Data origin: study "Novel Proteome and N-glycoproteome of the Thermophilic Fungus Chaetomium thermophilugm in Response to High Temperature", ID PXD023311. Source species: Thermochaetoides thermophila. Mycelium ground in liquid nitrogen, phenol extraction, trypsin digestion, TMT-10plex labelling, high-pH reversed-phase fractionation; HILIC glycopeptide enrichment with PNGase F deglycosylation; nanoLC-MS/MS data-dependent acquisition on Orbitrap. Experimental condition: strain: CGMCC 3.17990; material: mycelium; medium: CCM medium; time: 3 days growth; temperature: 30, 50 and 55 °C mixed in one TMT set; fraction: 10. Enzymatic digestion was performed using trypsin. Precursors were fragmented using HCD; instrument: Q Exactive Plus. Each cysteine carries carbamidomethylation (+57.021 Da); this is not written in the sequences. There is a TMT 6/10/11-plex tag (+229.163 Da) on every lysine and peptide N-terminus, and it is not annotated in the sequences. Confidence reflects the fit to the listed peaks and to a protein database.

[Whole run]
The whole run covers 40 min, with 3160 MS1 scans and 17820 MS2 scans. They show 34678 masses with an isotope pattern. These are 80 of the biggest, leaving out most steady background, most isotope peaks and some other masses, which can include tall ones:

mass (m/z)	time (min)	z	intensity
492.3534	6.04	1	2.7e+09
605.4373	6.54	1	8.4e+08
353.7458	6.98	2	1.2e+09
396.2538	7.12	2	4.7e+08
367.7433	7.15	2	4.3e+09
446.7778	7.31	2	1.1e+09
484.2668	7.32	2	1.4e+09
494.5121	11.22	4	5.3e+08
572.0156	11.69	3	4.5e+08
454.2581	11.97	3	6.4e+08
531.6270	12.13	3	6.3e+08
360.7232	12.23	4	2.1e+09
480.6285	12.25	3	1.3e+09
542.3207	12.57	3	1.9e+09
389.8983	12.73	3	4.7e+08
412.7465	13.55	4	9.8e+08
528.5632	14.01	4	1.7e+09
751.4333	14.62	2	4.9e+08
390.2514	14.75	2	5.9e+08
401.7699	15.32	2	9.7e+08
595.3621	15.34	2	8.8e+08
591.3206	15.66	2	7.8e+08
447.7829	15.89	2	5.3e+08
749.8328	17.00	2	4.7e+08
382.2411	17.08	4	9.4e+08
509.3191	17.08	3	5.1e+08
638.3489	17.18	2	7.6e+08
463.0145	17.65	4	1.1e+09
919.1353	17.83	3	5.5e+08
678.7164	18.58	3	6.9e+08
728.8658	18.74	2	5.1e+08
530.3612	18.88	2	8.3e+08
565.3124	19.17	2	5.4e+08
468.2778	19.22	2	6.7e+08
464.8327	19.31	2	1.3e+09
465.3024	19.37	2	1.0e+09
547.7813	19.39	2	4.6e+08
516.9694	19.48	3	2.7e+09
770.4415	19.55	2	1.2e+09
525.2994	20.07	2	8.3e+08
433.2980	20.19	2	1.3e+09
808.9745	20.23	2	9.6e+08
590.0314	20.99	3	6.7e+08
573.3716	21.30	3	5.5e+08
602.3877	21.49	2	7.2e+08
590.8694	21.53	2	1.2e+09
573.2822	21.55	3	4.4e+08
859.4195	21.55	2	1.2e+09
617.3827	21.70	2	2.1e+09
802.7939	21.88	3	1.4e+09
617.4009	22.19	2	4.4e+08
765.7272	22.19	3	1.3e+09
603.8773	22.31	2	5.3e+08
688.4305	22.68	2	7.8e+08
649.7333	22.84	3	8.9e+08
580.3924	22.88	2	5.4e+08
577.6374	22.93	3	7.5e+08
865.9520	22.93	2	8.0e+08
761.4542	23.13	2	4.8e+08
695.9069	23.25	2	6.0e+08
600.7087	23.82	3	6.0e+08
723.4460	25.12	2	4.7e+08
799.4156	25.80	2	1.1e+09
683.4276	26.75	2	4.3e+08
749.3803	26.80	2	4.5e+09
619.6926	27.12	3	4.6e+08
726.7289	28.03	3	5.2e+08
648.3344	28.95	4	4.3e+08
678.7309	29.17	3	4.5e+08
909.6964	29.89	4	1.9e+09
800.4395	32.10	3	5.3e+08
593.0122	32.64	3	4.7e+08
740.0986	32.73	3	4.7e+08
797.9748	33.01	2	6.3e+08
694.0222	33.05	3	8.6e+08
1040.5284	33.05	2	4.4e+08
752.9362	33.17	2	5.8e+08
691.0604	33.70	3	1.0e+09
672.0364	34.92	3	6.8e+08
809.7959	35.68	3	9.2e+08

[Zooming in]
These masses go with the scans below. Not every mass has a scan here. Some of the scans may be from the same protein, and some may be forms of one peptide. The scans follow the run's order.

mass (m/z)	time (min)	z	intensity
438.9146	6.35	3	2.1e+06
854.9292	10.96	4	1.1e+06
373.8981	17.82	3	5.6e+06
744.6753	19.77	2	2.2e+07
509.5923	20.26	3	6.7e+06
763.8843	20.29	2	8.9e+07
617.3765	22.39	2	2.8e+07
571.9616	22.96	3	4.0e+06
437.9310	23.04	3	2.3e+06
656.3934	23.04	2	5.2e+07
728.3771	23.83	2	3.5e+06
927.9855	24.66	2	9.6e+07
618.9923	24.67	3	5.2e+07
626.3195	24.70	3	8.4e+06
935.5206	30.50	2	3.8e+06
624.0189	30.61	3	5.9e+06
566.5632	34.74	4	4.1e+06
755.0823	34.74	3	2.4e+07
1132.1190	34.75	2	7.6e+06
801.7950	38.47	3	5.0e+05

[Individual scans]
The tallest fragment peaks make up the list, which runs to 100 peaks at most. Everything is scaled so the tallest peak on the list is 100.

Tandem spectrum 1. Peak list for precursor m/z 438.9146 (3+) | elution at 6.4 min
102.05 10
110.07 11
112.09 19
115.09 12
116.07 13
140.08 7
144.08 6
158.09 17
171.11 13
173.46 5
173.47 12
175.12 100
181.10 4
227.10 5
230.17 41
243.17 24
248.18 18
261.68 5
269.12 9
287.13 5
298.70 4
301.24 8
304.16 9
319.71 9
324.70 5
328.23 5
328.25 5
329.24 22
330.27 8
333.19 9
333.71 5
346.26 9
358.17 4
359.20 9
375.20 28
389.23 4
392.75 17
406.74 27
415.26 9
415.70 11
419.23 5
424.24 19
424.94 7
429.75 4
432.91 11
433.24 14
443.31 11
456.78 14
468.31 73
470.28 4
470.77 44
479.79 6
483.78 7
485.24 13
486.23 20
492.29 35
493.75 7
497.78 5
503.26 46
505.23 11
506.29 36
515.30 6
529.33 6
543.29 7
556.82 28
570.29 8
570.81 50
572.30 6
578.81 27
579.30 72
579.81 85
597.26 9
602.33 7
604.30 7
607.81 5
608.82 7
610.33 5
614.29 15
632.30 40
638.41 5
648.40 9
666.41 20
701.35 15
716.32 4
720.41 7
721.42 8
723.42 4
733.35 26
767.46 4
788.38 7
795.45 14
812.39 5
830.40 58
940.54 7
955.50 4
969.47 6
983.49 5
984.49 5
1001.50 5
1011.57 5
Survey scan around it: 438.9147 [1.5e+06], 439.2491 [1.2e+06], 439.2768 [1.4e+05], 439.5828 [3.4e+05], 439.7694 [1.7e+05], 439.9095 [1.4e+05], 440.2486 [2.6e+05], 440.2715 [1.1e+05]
Assignment: VRPTEQAER, 99%
Interpreted peaks: 175.12 = y1, 304.16 = y2, 375.20 = y3, 503.26 = y4, 632.30 = y5, 733.35 = y6, 830.40 = y7, 415.70 = y7++, 493.75 = y8++, 329.24 = b1, 243.17 = b2++, 406.74 = b5++, 940.54 = b6, 470.77 = b6++, 1011.57 = b7, 506.29 = b7++, 570.81 = b8++, 158.09 = y1-NH3, 287.13 = y2-NH3, 358.17 = y3-NH3, 485.24 = y4-H2O, 486.23 = y4-NH3, 614.29 = y5-H2O, 716.32 = y6-NH3, 812.39 = y7-H2O, 969.47 = y8-NH3, 468.31 = b2-NH3, 666.41 = b4-NH3, 333.71 = b4-NH3++, 795.45 = b5-NH3, 497.78 = b7-NH3++, 301.24 = a1, 432.91 = precursor-H2O+++, 102.05 = imm. E, 112.09 = imm. R-NH3, 230.17 = tag ion, 433.24 = precursor-H2O+++ 13C

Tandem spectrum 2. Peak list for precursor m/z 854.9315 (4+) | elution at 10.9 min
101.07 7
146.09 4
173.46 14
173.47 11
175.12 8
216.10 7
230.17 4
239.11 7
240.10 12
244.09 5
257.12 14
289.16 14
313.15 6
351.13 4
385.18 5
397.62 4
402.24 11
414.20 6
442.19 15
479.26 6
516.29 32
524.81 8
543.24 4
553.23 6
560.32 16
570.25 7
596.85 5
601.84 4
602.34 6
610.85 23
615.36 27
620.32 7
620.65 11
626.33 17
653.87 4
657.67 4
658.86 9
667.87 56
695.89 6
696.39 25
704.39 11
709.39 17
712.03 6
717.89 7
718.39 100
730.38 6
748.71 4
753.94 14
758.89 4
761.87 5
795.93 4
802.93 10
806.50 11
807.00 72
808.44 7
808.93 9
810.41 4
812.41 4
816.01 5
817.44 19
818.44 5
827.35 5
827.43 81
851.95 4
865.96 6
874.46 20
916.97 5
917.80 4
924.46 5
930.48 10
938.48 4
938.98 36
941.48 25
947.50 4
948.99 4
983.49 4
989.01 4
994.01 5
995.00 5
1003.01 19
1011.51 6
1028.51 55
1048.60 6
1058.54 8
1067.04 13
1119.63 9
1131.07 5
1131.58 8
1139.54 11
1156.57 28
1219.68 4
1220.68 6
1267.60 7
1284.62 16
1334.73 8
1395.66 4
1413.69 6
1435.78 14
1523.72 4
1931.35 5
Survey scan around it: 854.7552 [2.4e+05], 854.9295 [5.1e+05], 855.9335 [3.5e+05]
Assignment: KEASSSATNTPTNEQQQQSNPDVNLNR, 99%
Interpreted peaks: 175.12 = y1, 289.16 = y2, 402.24 = y3, 516.29 = y4, 615.36 = y5, 730.38 = y6, 827.43 = y7, 941.48 = y8, 1028.51 = y9, 1156.57 = y10, 1284.62 = y11, 1048.60 = b6, 524.81 = b6++, 1119.63 = b7, 560.32 = b7++, 1220.68 = b8, 610.85 = b8++, 1334.73 = b9, 667.87 = b9++, 1435.78 = b10, 718.39 = b10++, 817.44 = b12++, 874.46 = b13++, 938.98 = b14++, 1003.01 = b15++, 1067.04 = b16++, 1131.07 = b17++, 810.41 = y7-NH3, 924.46 = y8-NH3, 1139.54 = y10-NH3, 1267.60 = y11-NH3, 1395.66 = y12-NH3, 1523.72 = y13-NH3, 761.87 = y13-H2O++, 601.84 = b8-H2O++, 658.86 = b9-H2O++, 709.39 = b10-H2O++, 808.44 = b12-H2O++, 808.93 = b12-NH3++, 865.96 = b13-NH3++, 930.48 = b14-NH3++, 994.01 = b15-H2O++, 1058.54 = b16-NH3++, 216.10 = internal TN, 244.09 = internal NE, 257.12 = internal QQ, 313.15 = internal NTP, 385.18 = internal QQQ, 414.20 = internal TNTP, 442.19 = internal PTNE, 570.25 = internal PTNEQ, 101.07 = imm. Q, 230.17 = tag ion, 602.34 = b8-H2O++ 13C, 1131.58 = b17++ 13C

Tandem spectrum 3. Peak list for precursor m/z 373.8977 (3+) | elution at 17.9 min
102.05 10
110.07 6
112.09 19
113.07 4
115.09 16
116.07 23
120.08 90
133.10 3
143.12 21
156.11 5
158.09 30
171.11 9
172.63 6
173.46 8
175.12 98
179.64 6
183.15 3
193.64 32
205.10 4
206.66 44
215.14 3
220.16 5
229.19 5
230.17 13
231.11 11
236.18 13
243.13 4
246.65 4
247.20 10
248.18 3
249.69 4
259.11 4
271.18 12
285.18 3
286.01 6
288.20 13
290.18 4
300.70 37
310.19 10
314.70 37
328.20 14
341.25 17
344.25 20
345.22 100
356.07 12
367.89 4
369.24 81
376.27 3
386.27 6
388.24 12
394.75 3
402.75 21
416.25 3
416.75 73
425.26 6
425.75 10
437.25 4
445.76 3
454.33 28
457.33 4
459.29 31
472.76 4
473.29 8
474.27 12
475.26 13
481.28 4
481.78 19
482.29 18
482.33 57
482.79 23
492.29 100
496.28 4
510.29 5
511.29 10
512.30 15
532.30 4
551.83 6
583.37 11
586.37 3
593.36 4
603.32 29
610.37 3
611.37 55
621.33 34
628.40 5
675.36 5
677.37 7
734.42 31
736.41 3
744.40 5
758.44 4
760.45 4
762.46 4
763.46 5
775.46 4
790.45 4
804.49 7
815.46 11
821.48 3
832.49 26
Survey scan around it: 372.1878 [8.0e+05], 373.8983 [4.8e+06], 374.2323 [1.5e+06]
Assignment: RLEFGIR, 99%
Interpreted peaks: 175.12 = y1, 288.20 = y2, 345.22 = y3, 492.29 = y4, 246.65 = y4++, 621.33 = y5, 734.42 = y6, 386.27 = b1, 193.64 = b1++, 628.40 = b3, 314.70 = b3++, 775.46 = b4, 388.24 = b4++, 832.49 = b5, 416.75 = b5++, 473.29 = b6++, 158.09 = y1-NH3, 271.18 = y2-NH3, 328.20 = y3-NH3, 475.26 = y4-NH3, 603.32 = y5-H2O, 482.33 = b2-NH3, 611.37 = b3-NH3, 758.44 = b4-NH3, 815.46 = b5-NH3, 804.49 = a5, 367.89 = precursor-H2O+++, 143.12 = internal GI-CO, 171.11 = internal GI, 205.10 = internal FG, 215.14 = internal LE-CO, 243.13 = internal LE, 102.05 = imm. E, 112.09 = imm. R-NH3, 120.08 = imm. F, 230.17 = tag ion

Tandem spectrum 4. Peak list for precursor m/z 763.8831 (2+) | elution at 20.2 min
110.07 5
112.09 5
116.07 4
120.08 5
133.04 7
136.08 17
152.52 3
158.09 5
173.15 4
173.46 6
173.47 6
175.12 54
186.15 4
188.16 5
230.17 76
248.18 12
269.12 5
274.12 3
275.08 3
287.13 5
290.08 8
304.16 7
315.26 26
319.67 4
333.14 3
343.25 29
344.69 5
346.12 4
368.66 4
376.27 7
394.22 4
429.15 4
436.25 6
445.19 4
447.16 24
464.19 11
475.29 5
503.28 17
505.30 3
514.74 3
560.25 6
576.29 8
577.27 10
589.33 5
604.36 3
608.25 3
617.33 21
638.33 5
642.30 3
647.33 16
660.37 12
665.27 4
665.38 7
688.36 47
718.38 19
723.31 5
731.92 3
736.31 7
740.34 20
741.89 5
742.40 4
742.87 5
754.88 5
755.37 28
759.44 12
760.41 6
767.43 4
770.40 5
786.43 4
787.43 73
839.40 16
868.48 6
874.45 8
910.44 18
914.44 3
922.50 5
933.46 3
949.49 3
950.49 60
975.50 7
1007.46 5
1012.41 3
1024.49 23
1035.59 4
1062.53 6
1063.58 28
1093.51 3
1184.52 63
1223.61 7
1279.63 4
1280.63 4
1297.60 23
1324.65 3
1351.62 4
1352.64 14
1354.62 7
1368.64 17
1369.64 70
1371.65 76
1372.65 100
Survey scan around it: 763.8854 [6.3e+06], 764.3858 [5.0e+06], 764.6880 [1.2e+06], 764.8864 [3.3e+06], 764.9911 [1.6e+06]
Assignment: LCNAVYICER, 99%
Interpreted peaks: 175.12 = y1, 304.16 = y2, 464.19 = y3, 577.27 = y4, 740.34 = y5, 839.40 = y6, 910.44 = y7, 1024.49 = y8, 1184.52 = y9, 343.25 = b1, 503.28 = b2, 617.33 = b3, 688.36 = b4, 787.43 = b5, 950.49 = b6, 1063.58 = b7, 1223.61 = b8, 1352.64 = b9, 158.09 = y1-NH3, 287.13 = y2-NH3, 447.16 = y3-NH3, 560.25 = y4-NH3, 723.31 = y5-NH3, 1007.46 = y8-NH3, 770.40 = b5-NH3, 933.46 = b6-NH3, 315.26 = a1, 475.29 = a2, 589.33 = a3, 660.37 = a4, 759.44 = a5, 922.50 = a6, 1035.59 = a7, 1324.65 = a9, 754.88 = precursor-H2O++, 755.37 = precursor-NH3++, 274.12 = internal IC, 275.08 = internal CN, 290.08 = internal CE, 346.12 = internal CNA, 445.19 = internal CNAV, 112.09 = imm. R-NH3, 133.04 = imm. C(cam), 136.08 = imm. Y, 230.17 = tag ion

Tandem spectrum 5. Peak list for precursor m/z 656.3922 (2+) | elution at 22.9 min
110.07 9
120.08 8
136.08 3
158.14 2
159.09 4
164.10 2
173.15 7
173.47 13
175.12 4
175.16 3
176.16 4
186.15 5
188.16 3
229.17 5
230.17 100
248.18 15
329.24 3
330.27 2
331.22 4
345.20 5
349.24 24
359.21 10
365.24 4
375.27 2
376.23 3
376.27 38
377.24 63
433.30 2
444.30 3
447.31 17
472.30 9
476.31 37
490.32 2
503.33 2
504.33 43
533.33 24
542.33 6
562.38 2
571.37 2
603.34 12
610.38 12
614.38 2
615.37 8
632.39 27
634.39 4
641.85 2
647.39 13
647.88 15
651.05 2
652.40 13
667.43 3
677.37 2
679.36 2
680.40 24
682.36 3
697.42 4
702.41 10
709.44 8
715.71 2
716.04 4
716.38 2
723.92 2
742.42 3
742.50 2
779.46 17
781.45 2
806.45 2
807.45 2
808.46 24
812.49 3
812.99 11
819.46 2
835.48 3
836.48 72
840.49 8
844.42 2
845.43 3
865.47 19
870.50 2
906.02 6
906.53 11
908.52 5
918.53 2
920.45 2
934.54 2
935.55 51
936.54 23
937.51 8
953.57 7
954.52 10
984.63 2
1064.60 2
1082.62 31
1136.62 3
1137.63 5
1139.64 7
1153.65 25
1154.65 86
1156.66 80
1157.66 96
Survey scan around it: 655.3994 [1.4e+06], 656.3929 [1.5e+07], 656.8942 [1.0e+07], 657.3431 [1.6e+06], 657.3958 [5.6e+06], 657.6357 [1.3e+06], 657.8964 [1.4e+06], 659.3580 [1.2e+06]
Assignment: FVGFQGAK, 99%
Interpreted peaks: 376.27 = y1, 447.31 = y2, 504.33 = y3, 632.39 = y4, 779.46 = y5, 836.48 = y6, 935.55 = y7, 377.24 = b1, 476.31 = b2, 533.33 = b3, 680.40 = b4, 808.46 = b5, 865.47 = b6, 614.38 = y4-H2O, 615.37 = y4-NH3, 918.53 = y7-NH3, 349.24 = a1, 652.40 = a4, 647.39 = precursor-H2O++, 647.88 = precursor-NH3++, 120.08 = imm. F, 230.17 = tag ion

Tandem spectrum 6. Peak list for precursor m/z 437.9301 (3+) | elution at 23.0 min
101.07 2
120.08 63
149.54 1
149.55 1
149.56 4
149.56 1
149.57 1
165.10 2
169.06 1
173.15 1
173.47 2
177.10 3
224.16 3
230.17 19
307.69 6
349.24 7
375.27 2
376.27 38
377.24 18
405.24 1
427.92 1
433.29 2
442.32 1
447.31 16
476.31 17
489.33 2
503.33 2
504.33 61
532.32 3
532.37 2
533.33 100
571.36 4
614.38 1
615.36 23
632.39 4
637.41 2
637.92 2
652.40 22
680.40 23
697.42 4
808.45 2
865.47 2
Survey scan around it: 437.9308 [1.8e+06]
The same neutral mass as scan 5, in a different charge state and at about the same time. Shared peaks include that scan's b3, b4, b5, b6, y1, y2, y3 and y4.
Assignment: FVGFQGAK, 99%
Interpreted peaks: 376.27 = y1, 447.31 = y2, 224.16 = y2++, 504.33 = y3, 632.39 = y4, 377.24 = b1, 476.31 = b2, 533.33 = b3, 680.40 = b4, 808.45 = b5, 865.47 = b6, 615.36 = y4-NH3, 349.24 = a1, 652.40 = a4, 101.07 = imm. Q, 120.08 = imm. F, 230.17 = tag ion

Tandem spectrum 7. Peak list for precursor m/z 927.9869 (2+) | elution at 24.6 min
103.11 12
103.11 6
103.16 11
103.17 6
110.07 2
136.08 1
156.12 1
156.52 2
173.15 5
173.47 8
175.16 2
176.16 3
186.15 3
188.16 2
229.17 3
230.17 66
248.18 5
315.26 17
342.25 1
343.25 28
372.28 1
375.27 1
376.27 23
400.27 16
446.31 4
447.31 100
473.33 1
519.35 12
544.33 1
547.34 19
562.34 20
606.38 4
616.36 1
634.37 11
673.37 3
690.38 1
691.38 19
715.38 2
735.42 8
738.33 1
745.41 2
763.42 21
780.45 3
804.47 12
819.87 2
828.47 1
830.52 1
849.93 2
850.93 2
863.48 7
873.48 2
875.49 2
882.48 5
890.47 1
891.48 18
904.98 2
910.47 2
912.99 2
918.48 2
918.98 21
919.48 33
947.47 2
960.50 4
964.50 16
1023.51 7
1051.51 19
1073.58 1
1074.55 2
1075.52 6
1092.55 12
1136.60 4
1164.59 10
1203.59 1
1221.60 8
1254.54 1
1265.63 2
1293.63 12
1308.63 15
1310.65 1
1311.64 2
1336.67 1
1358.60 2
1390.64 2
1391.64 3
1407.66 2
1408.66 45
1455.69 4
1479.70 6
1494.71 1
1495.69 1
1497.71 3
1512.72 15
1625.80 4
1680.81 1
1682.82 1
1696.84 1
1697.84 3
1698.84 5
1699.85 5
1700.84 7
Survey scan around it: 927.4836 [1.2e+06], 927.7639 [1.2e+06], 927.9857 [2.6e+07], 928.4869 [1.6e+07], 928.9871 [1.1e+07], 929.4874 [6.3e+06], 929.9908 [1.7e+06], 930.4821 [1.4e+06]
Assignment: LGFSEQCIEDAK, 99%
Interpreted peaks: 376.27 = y1, 447.31 = y2, 562.34 = y3, 691.38 = y4, 804.47 = y5, 964.50 = y6, 1092.55 = y7, 1221.60 = y8, 1308.63 = y9, 1455.69 = y10, 1512.72 = y11, 343.25 = b1, 400.27 = b2, 547.34 = b3, 634.37 = b4, 763.42 = b5, 891.48 = b6, 1051.51 = b7, 1164.59 = b8, 1293.63 = b9, 1408.66 = b10, 1479.70 = b11, 544.33 = y3-H2O, 673.37 = y4-H2O, 947.47 = y6-NH3, 1074.55 = y7-H2O, 1075.52 = y7-NH3, 1203.59 = y8-H2O, 1494.71 = y11-H2O, 1495.69 = y11-NH3, 616.36 = b4-H2O, 745.41 = b5-H2O, 1390.64 = b10-H2O, 1391.64 = b10-NH3, 315.26 = a1, 372.28 = a2, 519.35 = a3, 606.38 = a4, 735.42 = a5, 863.48 = a6, 1023.51 = a7, 1136.60 = a8, 1265.63 = a9, 918.98 = precursor-H2O++, 919.48 = precursor-NH3++, 230.17 = tag ion

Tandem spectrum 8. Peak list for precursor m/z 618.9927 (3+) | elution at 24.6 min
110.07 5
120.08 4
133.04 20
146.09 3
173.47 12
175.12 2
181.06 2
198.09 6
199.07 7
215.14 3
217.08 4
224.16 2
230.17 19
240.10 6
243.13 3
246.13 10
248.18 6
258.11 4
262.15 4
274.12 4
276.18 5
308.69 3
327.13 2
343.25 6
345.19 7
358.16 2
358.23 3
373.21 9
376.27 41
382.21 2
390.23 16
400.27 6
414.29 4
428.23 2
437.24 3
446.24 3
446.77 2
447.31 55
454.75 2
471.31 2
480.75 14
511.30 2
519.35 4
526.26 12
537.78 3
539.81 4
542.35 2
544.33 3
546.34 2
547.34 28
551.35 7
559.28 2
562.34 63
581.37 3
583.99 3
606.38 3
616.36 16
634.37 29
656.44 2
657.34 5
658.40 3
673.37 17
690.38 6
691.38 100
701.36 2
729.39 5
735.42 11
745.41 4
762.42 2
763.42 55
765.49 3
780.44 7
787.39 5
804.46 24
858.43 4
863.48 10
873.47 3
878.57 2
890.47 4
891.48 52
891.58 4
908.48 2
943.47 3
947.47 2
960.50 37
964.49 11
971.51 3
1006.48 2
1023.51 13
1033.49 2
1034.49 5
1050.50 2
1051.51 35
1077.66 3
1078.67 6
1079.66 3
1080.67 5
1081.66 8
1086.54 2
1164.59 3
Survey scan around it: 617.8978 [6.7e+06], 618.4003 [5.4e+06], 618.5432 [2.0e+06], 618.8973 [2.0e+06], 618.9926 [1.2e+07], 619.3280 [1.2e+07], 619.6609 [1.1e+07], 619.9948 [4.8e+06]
The same neutral mass as scan 7, in a different charge state and at about the same time. Shared peaks include that scan's b7, b8, y1, y2, y3, y4, y5 and y6.
Assignment: LGFSEQCIEDAK, 99%
Interpreted peaks: 376.27 = y1, 447.31 = y2, 224.16 = y2++, 562.34 = y3, 691.38 = y4, 804.46 = y5, 964.49 = y6, 343.25 = b1, 400.27 = b2, 547.34 = b3, 634.37 = b4, 763.42 = b5, 891.48 = b6, 1051.51 = b7, 1164.59 = b8, 544.33 = y3-H2O, 673.37 = y4-H2O, 947.47 = y6-NH3, 537.78 = y7-H2O++, 616.36 = b4-H2O, 745.41 = b5-H2O, 873.47 = b6-H2O, 1033.49 = b7-H2O, 1034.49 = b7-NH3, 519.35 = a3, 606.38 = a4, 735.42 = a5, 863.48 = a6, 1023.51 = a7, 199.07 = internal SE-H2O, 215.14 = internal IE-CO, 217.08 = internal SE, 240.10 = internal EQ-H2O, 243.13 = internal IE, 246.13 = internal CI-CO, 258.11 = internal EQ, 274.12 = internal CI, 358.16 = internal IED, 120.08 = imm. F, 133.04 = imm. C(cam), 230.17 = tag ion

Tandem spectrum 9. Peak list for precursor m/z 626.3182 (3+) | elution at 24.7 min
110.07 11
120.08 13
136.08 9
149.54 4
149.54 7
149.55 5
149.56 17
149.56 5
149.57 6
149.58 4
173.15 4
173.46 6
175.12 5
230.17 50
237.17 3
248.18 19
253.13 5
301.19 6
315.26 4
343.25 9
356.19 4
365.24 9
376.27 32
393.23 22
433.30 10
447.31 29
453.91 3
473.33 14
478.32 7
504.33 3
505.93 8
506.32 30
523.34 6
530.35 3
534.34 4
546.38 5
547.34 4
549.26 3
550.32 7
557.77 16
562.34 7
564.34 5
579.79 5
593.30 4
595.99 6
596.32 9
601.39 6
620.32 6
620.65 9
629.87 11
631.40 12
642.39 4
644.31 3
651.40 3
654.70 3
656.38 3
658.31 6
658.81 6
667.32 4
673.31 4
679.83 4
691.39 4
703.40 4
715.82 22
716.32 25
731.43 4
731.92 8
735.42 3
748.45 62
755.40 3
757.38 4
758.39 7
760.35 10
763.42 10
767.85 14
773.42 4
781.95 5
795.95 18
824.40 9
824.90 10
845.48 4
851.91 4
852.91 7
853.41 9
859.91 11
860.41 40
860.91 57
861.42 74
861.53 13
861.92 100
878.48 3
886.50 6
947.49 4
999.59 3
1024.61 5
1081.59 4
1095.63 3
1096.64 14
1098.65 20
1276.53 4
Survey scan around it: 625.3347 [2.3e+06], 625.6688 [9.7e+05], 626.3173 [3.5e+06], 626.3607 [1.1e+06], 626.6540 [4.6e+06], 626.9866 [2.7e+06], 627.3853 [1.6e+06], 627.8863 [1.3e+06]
Assignment: LGFSEQCIEDAK, carrying a sodium ion in place of a proton (+21.982 Da) at an undetermined site, 30%
Interpreted peaks: 376.27 = y1, 447.31 = y2, 562.34 = y3, 557.77 = y7++, 767.85 = y11++, 343.25 = b1, 547.34 = b3, 763.42 = b5, 549.26 = y7-NH3++, 315.26 = a1, 735.42 = a5, 620.32 = precursor-H2O+++, 620.65 = precursor-NH3+++, 120.08 = imm. F, 230.17 = tag ion

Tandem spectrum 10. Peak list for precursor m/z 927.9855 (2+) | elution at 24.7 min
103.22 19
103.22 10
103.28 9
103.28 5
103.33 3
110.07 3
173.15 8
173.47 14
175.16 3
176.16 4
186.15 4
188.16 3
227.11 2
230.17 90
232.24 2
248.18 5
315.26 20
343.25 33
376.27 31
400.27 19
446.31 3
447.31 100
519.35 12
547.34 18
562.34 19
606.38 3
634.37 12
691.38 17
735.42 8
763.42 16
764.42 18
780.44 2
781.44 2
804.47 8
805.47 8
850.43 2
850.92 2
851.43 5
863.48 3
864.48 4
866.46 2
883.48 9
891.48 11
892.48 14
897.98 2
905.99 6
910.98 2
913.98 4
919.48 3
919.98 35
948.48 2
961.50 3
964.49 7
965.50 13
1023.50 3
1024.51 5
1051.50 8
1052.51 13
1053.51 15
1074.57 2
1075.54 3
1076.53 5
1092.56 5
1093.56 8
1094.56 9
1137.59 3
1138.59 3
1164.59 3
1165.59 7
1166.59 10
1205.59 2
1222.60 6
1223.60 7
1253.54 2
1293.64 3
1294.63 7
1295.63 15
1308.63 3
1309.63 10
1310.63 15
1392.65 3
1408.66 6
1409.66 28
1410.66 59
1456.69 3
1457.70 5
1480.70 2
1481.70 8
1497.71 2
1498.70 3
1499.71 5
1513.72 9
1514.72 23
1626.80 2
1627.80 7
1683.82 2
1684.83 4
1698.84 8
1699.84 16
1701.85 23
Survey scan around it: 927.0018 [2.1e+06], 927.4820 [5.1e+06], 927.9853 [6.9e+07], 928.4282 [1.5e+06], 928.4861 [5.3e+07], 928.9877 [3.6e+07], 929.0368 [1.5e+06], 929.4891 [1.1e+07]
Same neutral mass as scan 8, at another charge and at about the same time. Recurring here: that scan's b7, b8, y1, y2, y3, y4, y5 and y6.
Assignment: LGFSEQCIEDAK, 99%
Interpreted peaks: 376.27 = y1, 447.31 = y2, 562.34 = y3, 691.38 = y4, 804.47 = y5, 964.49 = y6, 1092.56 = y7, 1308.63 = y9, 343.25 = b1, 400.27 = b2, 547.34 = b3, 634.37 = b4, 763.42 = b5, 891.48 = b6, 1051.50 = b7, 1164.59 = b8, 1293.64 = b9, 1408.66 = b10, 315.26 = a1, 519.35 = a3, 606.38 = a4, 735.42 = a5, 863.48 = a6, 1023.50 = a7, 230.17 = tag ion, 805.47 = y5 13C

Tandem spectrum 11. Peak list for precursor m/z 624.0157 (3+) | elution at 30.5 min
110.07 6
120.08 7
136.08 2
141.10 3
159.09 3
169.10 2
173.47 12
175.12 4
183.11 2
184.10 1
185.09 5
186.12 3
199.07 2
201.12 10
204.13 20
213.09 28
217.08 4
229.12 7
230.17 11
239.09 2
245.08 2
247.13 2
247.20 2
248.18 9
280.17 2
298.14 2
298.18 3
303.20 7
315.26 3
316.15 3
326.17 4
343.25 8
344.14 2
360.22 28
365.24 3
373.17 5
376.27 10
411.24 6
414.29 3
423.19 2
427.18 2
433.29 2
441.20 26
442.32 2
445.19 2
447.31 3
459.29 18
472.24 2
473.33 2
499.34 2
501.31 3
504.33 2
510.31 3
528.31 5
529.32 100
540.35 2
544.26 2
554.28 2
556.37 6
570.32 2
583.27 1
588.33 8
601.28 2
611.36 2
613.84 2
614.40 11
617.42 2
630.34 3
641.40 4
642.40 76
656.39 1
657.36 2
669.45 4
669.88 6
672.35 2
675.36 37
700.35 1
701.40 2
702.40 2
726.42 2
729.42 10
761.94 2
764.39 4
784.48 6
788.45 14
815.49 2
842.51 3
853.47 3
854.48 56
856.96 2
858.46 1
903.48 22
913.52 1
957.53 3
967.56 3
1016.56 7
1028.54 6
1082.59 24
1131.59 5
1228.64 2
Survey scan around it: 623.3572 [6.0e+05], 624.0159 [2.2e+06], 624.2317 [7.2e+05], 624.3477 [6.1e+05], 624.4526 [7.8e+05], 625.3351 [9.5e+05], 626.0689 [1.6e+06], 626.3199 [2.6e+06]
Assignment: IVGGLDEDLDLQVVR, 90%
Interpreted peaks: 175.12 = y1, 501.31 = y4, 614.40 = y5, 729.42 = y6, 842.51 = y7, 957.53 = y8, 343.25 = b1, 442.32 = b2, 499.34 = b3, 556.37 = b4, 669.45 = b5, 784.48 = b6, 913.52 = b7, 1028.54 = b8, 315.26 = a1, 230.17 = tag ion

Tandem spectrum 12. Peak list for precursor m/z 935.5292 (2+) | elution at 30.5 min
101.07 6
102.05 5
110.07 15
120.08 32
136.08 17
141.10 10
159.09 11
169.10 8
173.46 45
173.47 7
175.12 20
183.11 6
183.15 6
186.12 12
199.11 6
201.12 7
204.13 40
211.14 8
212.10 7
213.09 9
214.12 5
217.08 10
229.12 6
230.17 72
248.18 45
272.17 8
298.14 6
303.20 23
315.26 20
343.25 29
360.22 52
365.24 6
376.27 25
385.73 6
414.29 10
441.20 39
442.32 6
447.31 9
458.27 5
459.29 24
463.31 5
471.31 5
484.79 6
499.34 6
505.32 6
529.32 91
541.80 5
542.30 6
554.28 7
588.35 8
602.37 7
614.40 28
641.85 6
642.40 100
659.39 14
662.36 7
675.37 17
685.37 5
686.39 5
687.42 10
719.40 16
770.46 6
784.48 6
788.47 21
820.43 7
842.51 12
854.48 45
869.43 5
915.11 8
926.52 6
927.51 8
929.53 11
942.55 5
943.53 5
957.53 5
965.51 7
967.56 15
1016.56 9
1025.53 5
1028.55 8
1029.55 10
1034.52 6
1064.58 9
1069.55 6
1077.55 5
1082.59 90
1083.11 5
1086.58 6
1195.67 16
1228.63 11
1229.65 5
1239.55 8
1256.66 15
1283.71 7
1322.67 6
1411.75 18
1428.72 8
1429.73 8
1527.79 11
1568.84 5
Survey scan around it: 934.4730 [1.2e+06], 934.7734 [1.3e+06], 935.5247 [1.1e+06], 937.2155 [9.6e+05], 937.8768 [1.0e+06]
Same neutral mass as scan 11, at another charge and at about the same time. The peaks in common include scan 11's b2, b3, b6, b8, y1, y5, y7 and y8.
Assignment: IVGGLDEDLDLQVVR, 90%
Interpreted peaks: 175.12 = y1, 614.40 = y5, 842.51 = y7, 957.53 = y8, 1086.58 = y9, 1428.72 = y13, 1527.79 = y14, 343.25 = b1, 442.32 = b2, 499.34 = b3, 784.48 = b6, 1028.55 = b8, 1256.66 = b10, 1069.55 = y9-NH3, 315.26 = a1, 926.52 = precursor-H2O++, 101.07 = imm. Q, 102.05 = imm. E, 230.17 = tag ion, 1029.55 = b8 13C, 1429.73 = y13 13C

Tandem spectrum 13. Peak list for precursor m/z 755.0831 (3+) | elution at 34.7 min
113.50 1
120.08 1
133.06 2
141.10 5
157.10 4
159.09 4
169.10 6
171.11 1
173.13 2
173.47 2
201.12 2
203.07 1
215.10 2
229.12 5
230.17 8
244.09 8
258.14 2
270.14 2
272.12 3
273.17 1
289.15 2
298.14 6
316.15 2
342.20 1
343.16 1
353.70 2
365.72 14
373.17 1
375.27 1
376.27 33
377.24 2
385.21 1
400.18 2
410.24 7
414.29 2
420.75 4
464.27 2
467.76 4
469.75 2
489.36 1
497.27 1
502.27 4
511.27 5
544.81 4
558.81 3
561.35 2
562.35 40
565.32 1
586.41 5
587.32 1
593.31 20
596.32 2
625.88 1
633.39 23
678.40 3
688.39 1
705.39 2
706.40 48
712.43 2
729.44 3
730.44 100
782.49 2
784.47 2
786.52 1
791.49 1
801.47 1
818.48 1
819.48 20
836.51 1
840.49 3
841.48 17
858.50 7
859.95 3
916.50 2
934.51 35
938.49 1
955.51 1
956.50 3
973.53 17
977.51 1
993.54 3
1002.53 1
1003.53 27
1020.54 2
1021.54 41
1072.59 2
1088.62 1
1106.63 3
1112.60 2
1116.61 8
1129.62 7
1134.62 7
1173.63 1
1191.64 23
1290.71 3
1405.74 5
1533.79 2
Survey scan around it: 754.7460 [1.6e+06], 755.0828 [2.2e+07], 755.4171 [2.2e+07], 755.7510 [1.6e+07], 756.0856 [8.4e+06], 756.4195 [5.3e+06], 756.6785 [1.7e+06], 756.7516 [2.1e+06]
Assignment: FSEILDSIGVDQPAWK, 99%
Interpreted peaks: 376.27 = y1, 562.35 = y2, 633.39 = y3, 730.44 = y4, 365.72 = y4++, 858.50 = y5, 973.53 = y6, 1072.59 = y7, 1129.62 = y8, 565.32 = y8++, 377.24 = b1, 464.27 = b2, 593.31 = b3, 706.40 = b4, 819.48 = b5, 934.51 = b6, 1021.54 = b7, 1134.62 = b8, 1191.64 = b9, 1290.71 = b10, 1405.74 = b11, 1533.79 = b12, 273.17 = y2-NH3++, 712.43 = y4-H2O, 841.48 = y5-NH3, 955.51 = y6-H2O, 956.50 = y6-NH3, 1112.60 = y8-NH3, 688.39 = b4-H2O, 801.47 = b5-H2O, 916.50 = b6-H2O, 1003.53 = b7-H2O, 1116.61 = b8-H2O, 1173.63 = b9-H2O, 678.40 = a4, 791.49 = a5, 993.54 = a7, 1106.63 = a8, 141.10 = internal PA-CO, 157.10 = internal GV, 169.10 = internal PA, 171.11 = internal IG, 173.13 = internal SI-CO, 201.12 = internal SI, 203.07 = internal DS, 215.10 = internal VD, 229.12 = internal LD, 244.09 = internal DQ, 258.14 = internal SIG, 272.12 = internal GVD, 298.14 = internal LDS-H2O, 316.15 = internal LDS, 342.20 = internal ILD, 343.16 = internal VDQ, 373.17 = internal DSIG, 385.21 = internal IGVD, 400.18 = internal GVDQ, 120.08 = imm. F, 159.09 = imm. W, 230.17 = tag ion

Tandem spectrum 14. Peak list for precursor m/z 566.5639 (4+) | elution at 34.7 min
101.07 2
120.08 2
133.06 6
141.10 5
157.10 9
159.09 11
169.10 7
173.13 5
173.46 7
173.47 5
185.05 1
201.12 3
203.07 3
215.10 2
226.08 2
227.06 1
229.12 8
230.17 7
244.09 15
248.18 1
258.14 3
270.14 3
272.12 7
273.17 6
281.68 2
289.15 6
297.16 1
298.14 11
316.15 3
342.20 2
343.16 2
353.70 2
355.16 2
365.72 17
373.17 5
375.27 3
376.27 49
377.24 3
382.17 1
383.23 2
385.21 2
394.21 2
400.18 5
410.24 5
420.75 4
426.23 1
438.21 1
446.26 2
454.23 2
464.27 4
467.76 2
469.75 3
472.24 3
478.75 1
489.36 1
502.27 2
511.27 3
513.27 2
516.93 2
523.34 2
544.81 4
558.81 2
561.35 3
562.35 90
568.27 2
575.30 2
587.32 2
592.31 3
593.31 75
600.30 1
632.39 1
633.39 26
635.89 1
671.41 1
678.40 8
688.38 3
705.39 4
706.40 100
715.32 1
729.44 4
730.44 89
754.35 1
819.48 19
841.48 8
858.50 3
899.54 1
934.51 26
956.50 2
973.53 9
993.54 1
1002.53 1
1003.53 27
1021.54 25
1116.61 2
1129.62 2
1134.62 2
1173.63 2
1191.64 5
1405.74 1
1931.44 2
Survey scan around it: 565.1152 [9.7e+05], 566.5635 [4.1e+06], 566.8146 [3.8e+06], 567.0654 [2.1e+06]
Same neutral mass as scan 13, at another charge and at about the same time. Shared peaks include that scan's y1, y2, y3, y4, y4++, y5, y6 and y8.
Assignment: FSEILDSIGVDQPAWK, 99%
Interpreted peaks: 376.27 = y1, 562.35 = y2, 281.68 = y2++, 633.39 = y3, 730.44 = y4, 365.72 = y4++, 858.50 = y5, 973.53 = y6, 1129.62 = y8, 377.24 = b1, 464.27 = b2, 593.31 = b3, 706.40 = b4, 819.48 = b5, 934.51 = b6, 1021.54 = b7, 1134.62 = b8, 1191.64 = b9, 1405.74 = b11, 273.17 = y2-NH3++, 841.48 = y5-NH3, 956.50 = y6-NH3, 478.75 = y6-NH3++, 446.26 = b2-H2O, 575.30 = b3-H2O, 688.38 = b4-H2O, 1003.53 = b7-H2O, 1116.61 = b8-H2O, 1173.63 = b9-H2O, 678.40 = a4, 993.54 = a7, 141.10 = internal PA-CO, 157.10 = internal GV, 169.10 = internal PA, 173.13 = internal SI-CO, 185.05 = internal DS-H2O, 201.12 = internal SI, 203.07 = internal DS, 215.10 = internal VD, 229.12 = internal LD, 244.09 = internal DQ, 258.14 = internal SIG, 272.12 = internal GVD, 297.16 = internal QPA, 298.14 = internal LDS-H2O, 316.15 = internal LDS, 342.20 = internal ILD, 343.16 = internal VDQ, 373.17 = internal DSIG, 385.21 = internal IGVD, 400.18 = internal GVDQ, 101.07 = imm. Q, 120.08 = imm. F, 159.09 = imm. W, 230.17 = tag ion

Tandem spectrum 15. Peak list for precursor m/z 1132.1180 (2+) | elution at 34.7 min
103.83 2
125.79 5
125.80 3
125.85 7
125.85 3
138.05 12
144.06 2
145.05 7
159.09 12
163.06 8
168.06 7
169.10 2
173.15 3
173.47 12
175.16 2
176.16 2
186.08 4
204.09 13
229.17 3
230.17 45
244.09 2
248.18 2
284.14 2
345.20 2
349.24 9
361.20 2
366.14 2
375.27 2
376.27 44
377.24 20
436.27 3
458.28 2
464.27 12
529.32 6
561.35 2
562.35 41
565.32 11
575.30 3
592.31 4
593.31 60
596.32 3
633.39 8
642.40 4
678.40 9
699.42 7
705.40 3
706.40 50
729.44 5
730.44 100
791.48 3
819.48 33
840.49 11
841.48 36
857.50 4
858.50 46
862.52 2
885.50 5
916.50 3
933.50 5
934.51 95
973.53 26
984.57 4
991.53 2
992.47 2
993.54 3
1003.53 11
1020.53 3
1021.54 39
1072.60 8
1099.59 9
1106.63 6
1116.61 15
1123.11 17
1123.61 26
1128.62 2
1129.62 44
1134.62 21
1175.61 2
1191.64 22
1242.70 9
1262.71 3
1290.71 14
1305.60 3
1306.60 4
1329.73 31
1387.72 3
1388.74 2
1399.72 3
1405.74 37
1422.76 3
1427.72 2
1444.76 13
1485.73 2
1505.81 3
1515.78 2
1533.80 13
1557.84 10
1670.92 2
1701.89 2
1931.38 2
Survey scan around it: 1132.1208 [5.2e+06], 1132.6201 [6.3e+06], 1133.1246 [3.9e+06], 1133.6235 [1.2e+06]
Same neutral mass as scan 14, in a different charge state and at about the same time. The peaks in common include scan 14's b11, y1, y2, y3, y4, y5, y6 and y8.
Assignment: FSEILDSIGVDQPAWK, 99%
Interpreted peaks: 376.27 = y1, 562.35 = y2, 633.39 = y3, 730.44 = y4, 858.50 = y5, 973.53 = y6, 1072.60 = y7, 1129.62 = y8, 565.32 = y8++, 1242.70 = y9, 1329.73 = y10, 1444.76 = y11, 1557.84 = y12, 1670.92 = y13, 377.24 = b1, 464.27 = b2, 593.31 = b3, 706.40 = b4, 819.48 = b5, 934.51 = b6, 1021.54 = b7, 1134.62 = b8, 1191.64 = b9, 1290.71 = b10, 1405.74 = b11, 1533.80 = b12, 1701.89 = b14, 841.48 = y5-NH3, 575.30 = b3-H2O, 916.50 = b6-H2O, 1003.53 = b7-H2O, 1116.61 = b8-H2O, 1387.72 = b11-H2O, 1515.78 = b12-H2O, 349.24 = a1, 436.27 = a2, 678.40 = a4, 791.48 = a5, 993.54 = a7, 1106.63 = a8, 1262.71 = a10, 1505.81 = a12, 1123.11 = precursor-H2O++, 1123.61 = precursor-NH3++, 169.10 = internal PA, 244.09 = internal DQ, 159.09 = imm. W, 230.17 = tag ion

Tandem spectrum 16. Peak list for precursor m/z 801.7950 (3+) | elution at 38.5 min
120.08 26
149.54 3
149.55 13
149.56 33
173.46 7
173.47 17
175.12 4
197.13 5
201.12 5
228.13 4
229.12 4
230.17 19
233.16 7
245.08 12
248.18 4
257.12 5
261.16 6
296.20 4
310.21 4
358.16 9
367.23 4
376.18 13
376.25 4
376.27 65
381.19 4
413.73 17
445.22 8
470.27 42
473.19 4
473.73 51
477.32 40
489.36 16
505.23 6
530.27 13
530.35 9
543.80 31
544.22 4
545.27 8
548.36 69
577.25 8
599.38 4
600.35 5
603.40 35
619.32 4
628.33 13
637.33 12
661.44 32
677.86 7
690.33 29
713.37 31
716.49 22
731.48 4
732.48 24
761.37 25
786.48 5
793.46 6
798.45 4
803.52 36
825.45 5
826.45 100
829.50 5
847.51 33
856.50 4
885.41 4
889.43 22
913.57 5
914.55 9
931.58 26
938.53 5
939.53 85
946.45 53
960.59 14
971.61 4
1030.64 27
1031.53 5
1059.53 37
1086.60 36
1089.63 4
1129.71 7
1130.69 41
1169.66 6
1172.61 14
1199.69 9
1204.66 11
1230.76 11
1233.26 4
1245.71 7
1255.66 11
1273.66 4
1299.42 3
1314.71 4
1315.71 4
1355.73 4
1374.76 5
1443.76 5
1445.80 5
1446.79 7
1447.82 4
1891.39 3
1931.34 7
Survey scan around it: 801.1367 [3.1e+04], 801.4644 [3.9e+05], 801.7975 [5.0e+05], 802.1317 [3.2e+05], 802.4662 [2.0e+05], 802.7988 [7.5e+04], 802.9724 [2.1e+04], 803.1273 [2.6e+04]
Assignment: CDAIAQ[+0.9840]GLITVVQSLNLK picked at isotope +1, 90%
Interpreted peaks: 376.27 = y1, 489.36 = y2, 603.40 = y3, 716.49 = y4, 803.52 = y5, 931.58 = y6, 1030.64 = y7, 1129.71 = y8, 1230.76 = y9, 505.23 = b2, 889.43 = b6, 946.45 = b7, 1059.53 = b8, 1172.61 = b9, 1273.66 = b10, 786.48 = y5-NH3, 913.57 = y6-H2O, 914.55 = y6-NH3, 1255.66 = b10-H2O, 1031.53 = a8, 230.17 = tag ion

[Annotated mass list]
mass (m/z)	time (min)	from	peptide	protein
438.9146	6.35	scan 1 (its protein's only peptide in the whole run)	VRPTEQAER	D-arabinitol dehydrogenase-like protein (G0S1E7) (rests on one peptide)
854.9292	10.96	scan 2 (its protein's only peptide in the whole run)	KEASSSATNTPTNEQQQQSNPDVNLNR	COP9 signalosome complex subunit 6 (G0S874) (rests on one peptide)
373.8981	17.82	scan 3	RLEFGIR	Carbamoyl phosphate synthase arginine-specific large chain, mitochondrial (G0S0B3)
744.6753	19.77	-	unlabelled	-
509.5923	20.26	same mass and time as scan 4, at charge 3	LCNAVYICER	Succinate--CoA ligase [ADP-forming] subunit beta, mitochondrial (G0RY46)
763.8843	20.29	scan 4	LCNAVYICER	Succinate--CoA ligase [ADP-forming] subunit beta, mitochondrial (G0RY46)
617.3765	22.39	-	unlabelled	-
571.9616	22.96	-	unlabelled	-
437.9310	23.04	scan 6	FVGFQGAK	Carbamoyl phosphate synthase arginine-specific large chain, mitochondrial (G0S0B3)
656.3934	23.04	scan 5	FVGFQGAK	Carbamoyl phosphate synthase arginine-specific large chain, mitochondrial (G0S0B3)
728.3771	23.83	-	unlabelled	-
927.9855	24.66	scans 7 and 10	LGFSEQCIEDAK	Succinate--CoA ligase [ADP-forming] subunit beta, mitochondrial (G0RY46)
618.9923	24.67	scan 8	LGFSEQCIEDAK	Succinate--CoA ligase [ADP-forming] subunit beta, mitochondrial (G0RY46)
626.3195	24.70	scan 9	LGFSEQCIEDAK plus a sodium ion in place of a proton (+21.982 Da), site not determined (only a guess)	Succinate--CoA ligase [ADP-forming] subunit beta, mitochondrial (G0RY46), if the peptide is right
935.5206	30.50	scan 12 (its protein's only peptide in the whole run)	IVGGLDEDLDLQVVR	Putative GTP binding protein (G0S131) (rests on one peptide)
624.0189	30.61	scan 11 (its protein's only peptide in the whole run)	IVGGLDEDLDLQVVR	Putative GTP binding protein (G0S131) (rests on one peptide)
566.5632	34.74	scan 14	FSEILDSIGVDQPAWK	Carbamoyl phosphate synthase arginine-specific large chain, mitochondrial (G0S0B3)
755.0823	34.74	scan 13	FSEILDSIGVDQPAWK	Carbamoyl phosphate synthase arginine-specific large chain, mitochondrial (G0S0B3)
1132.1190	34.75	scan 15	FSEILDSIGVDQPAWK	Carbamoyl phosphate synthase arginine-specific large chain, mitochondrial (G0S0B3)
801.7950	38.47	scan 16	CDAIAQ[+0.9840]GLITVVQSLNLK picked at isotope +1	Succinate--CoA ligase [ADP-forming] subunit beta, mitochondrial (G0RY46)

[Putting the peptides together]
- Scans 3, 5, 6, 13, 14 and 15: 3 peptides of Carbamoyl phosphate synthase arginine-specific large chain, mitochondrial (CTHT_0009410, G0S0B3, Chaetomium thermophilum). These scans cover residues 486-493, 592-598 and 899-914 of its 1314 residues.
- Scans 4, 7, 8, 10 and 16: 3 peptides of Succinate--CoA ligase [ADP-forming] subunit beta, mitochondrial (CTHT_0005390, G0RY46, Chaetomium thermophilum). These scans cover residues 578-587, 653-664 and 811-828 of its 890 residues. Scan 9 may belong here too.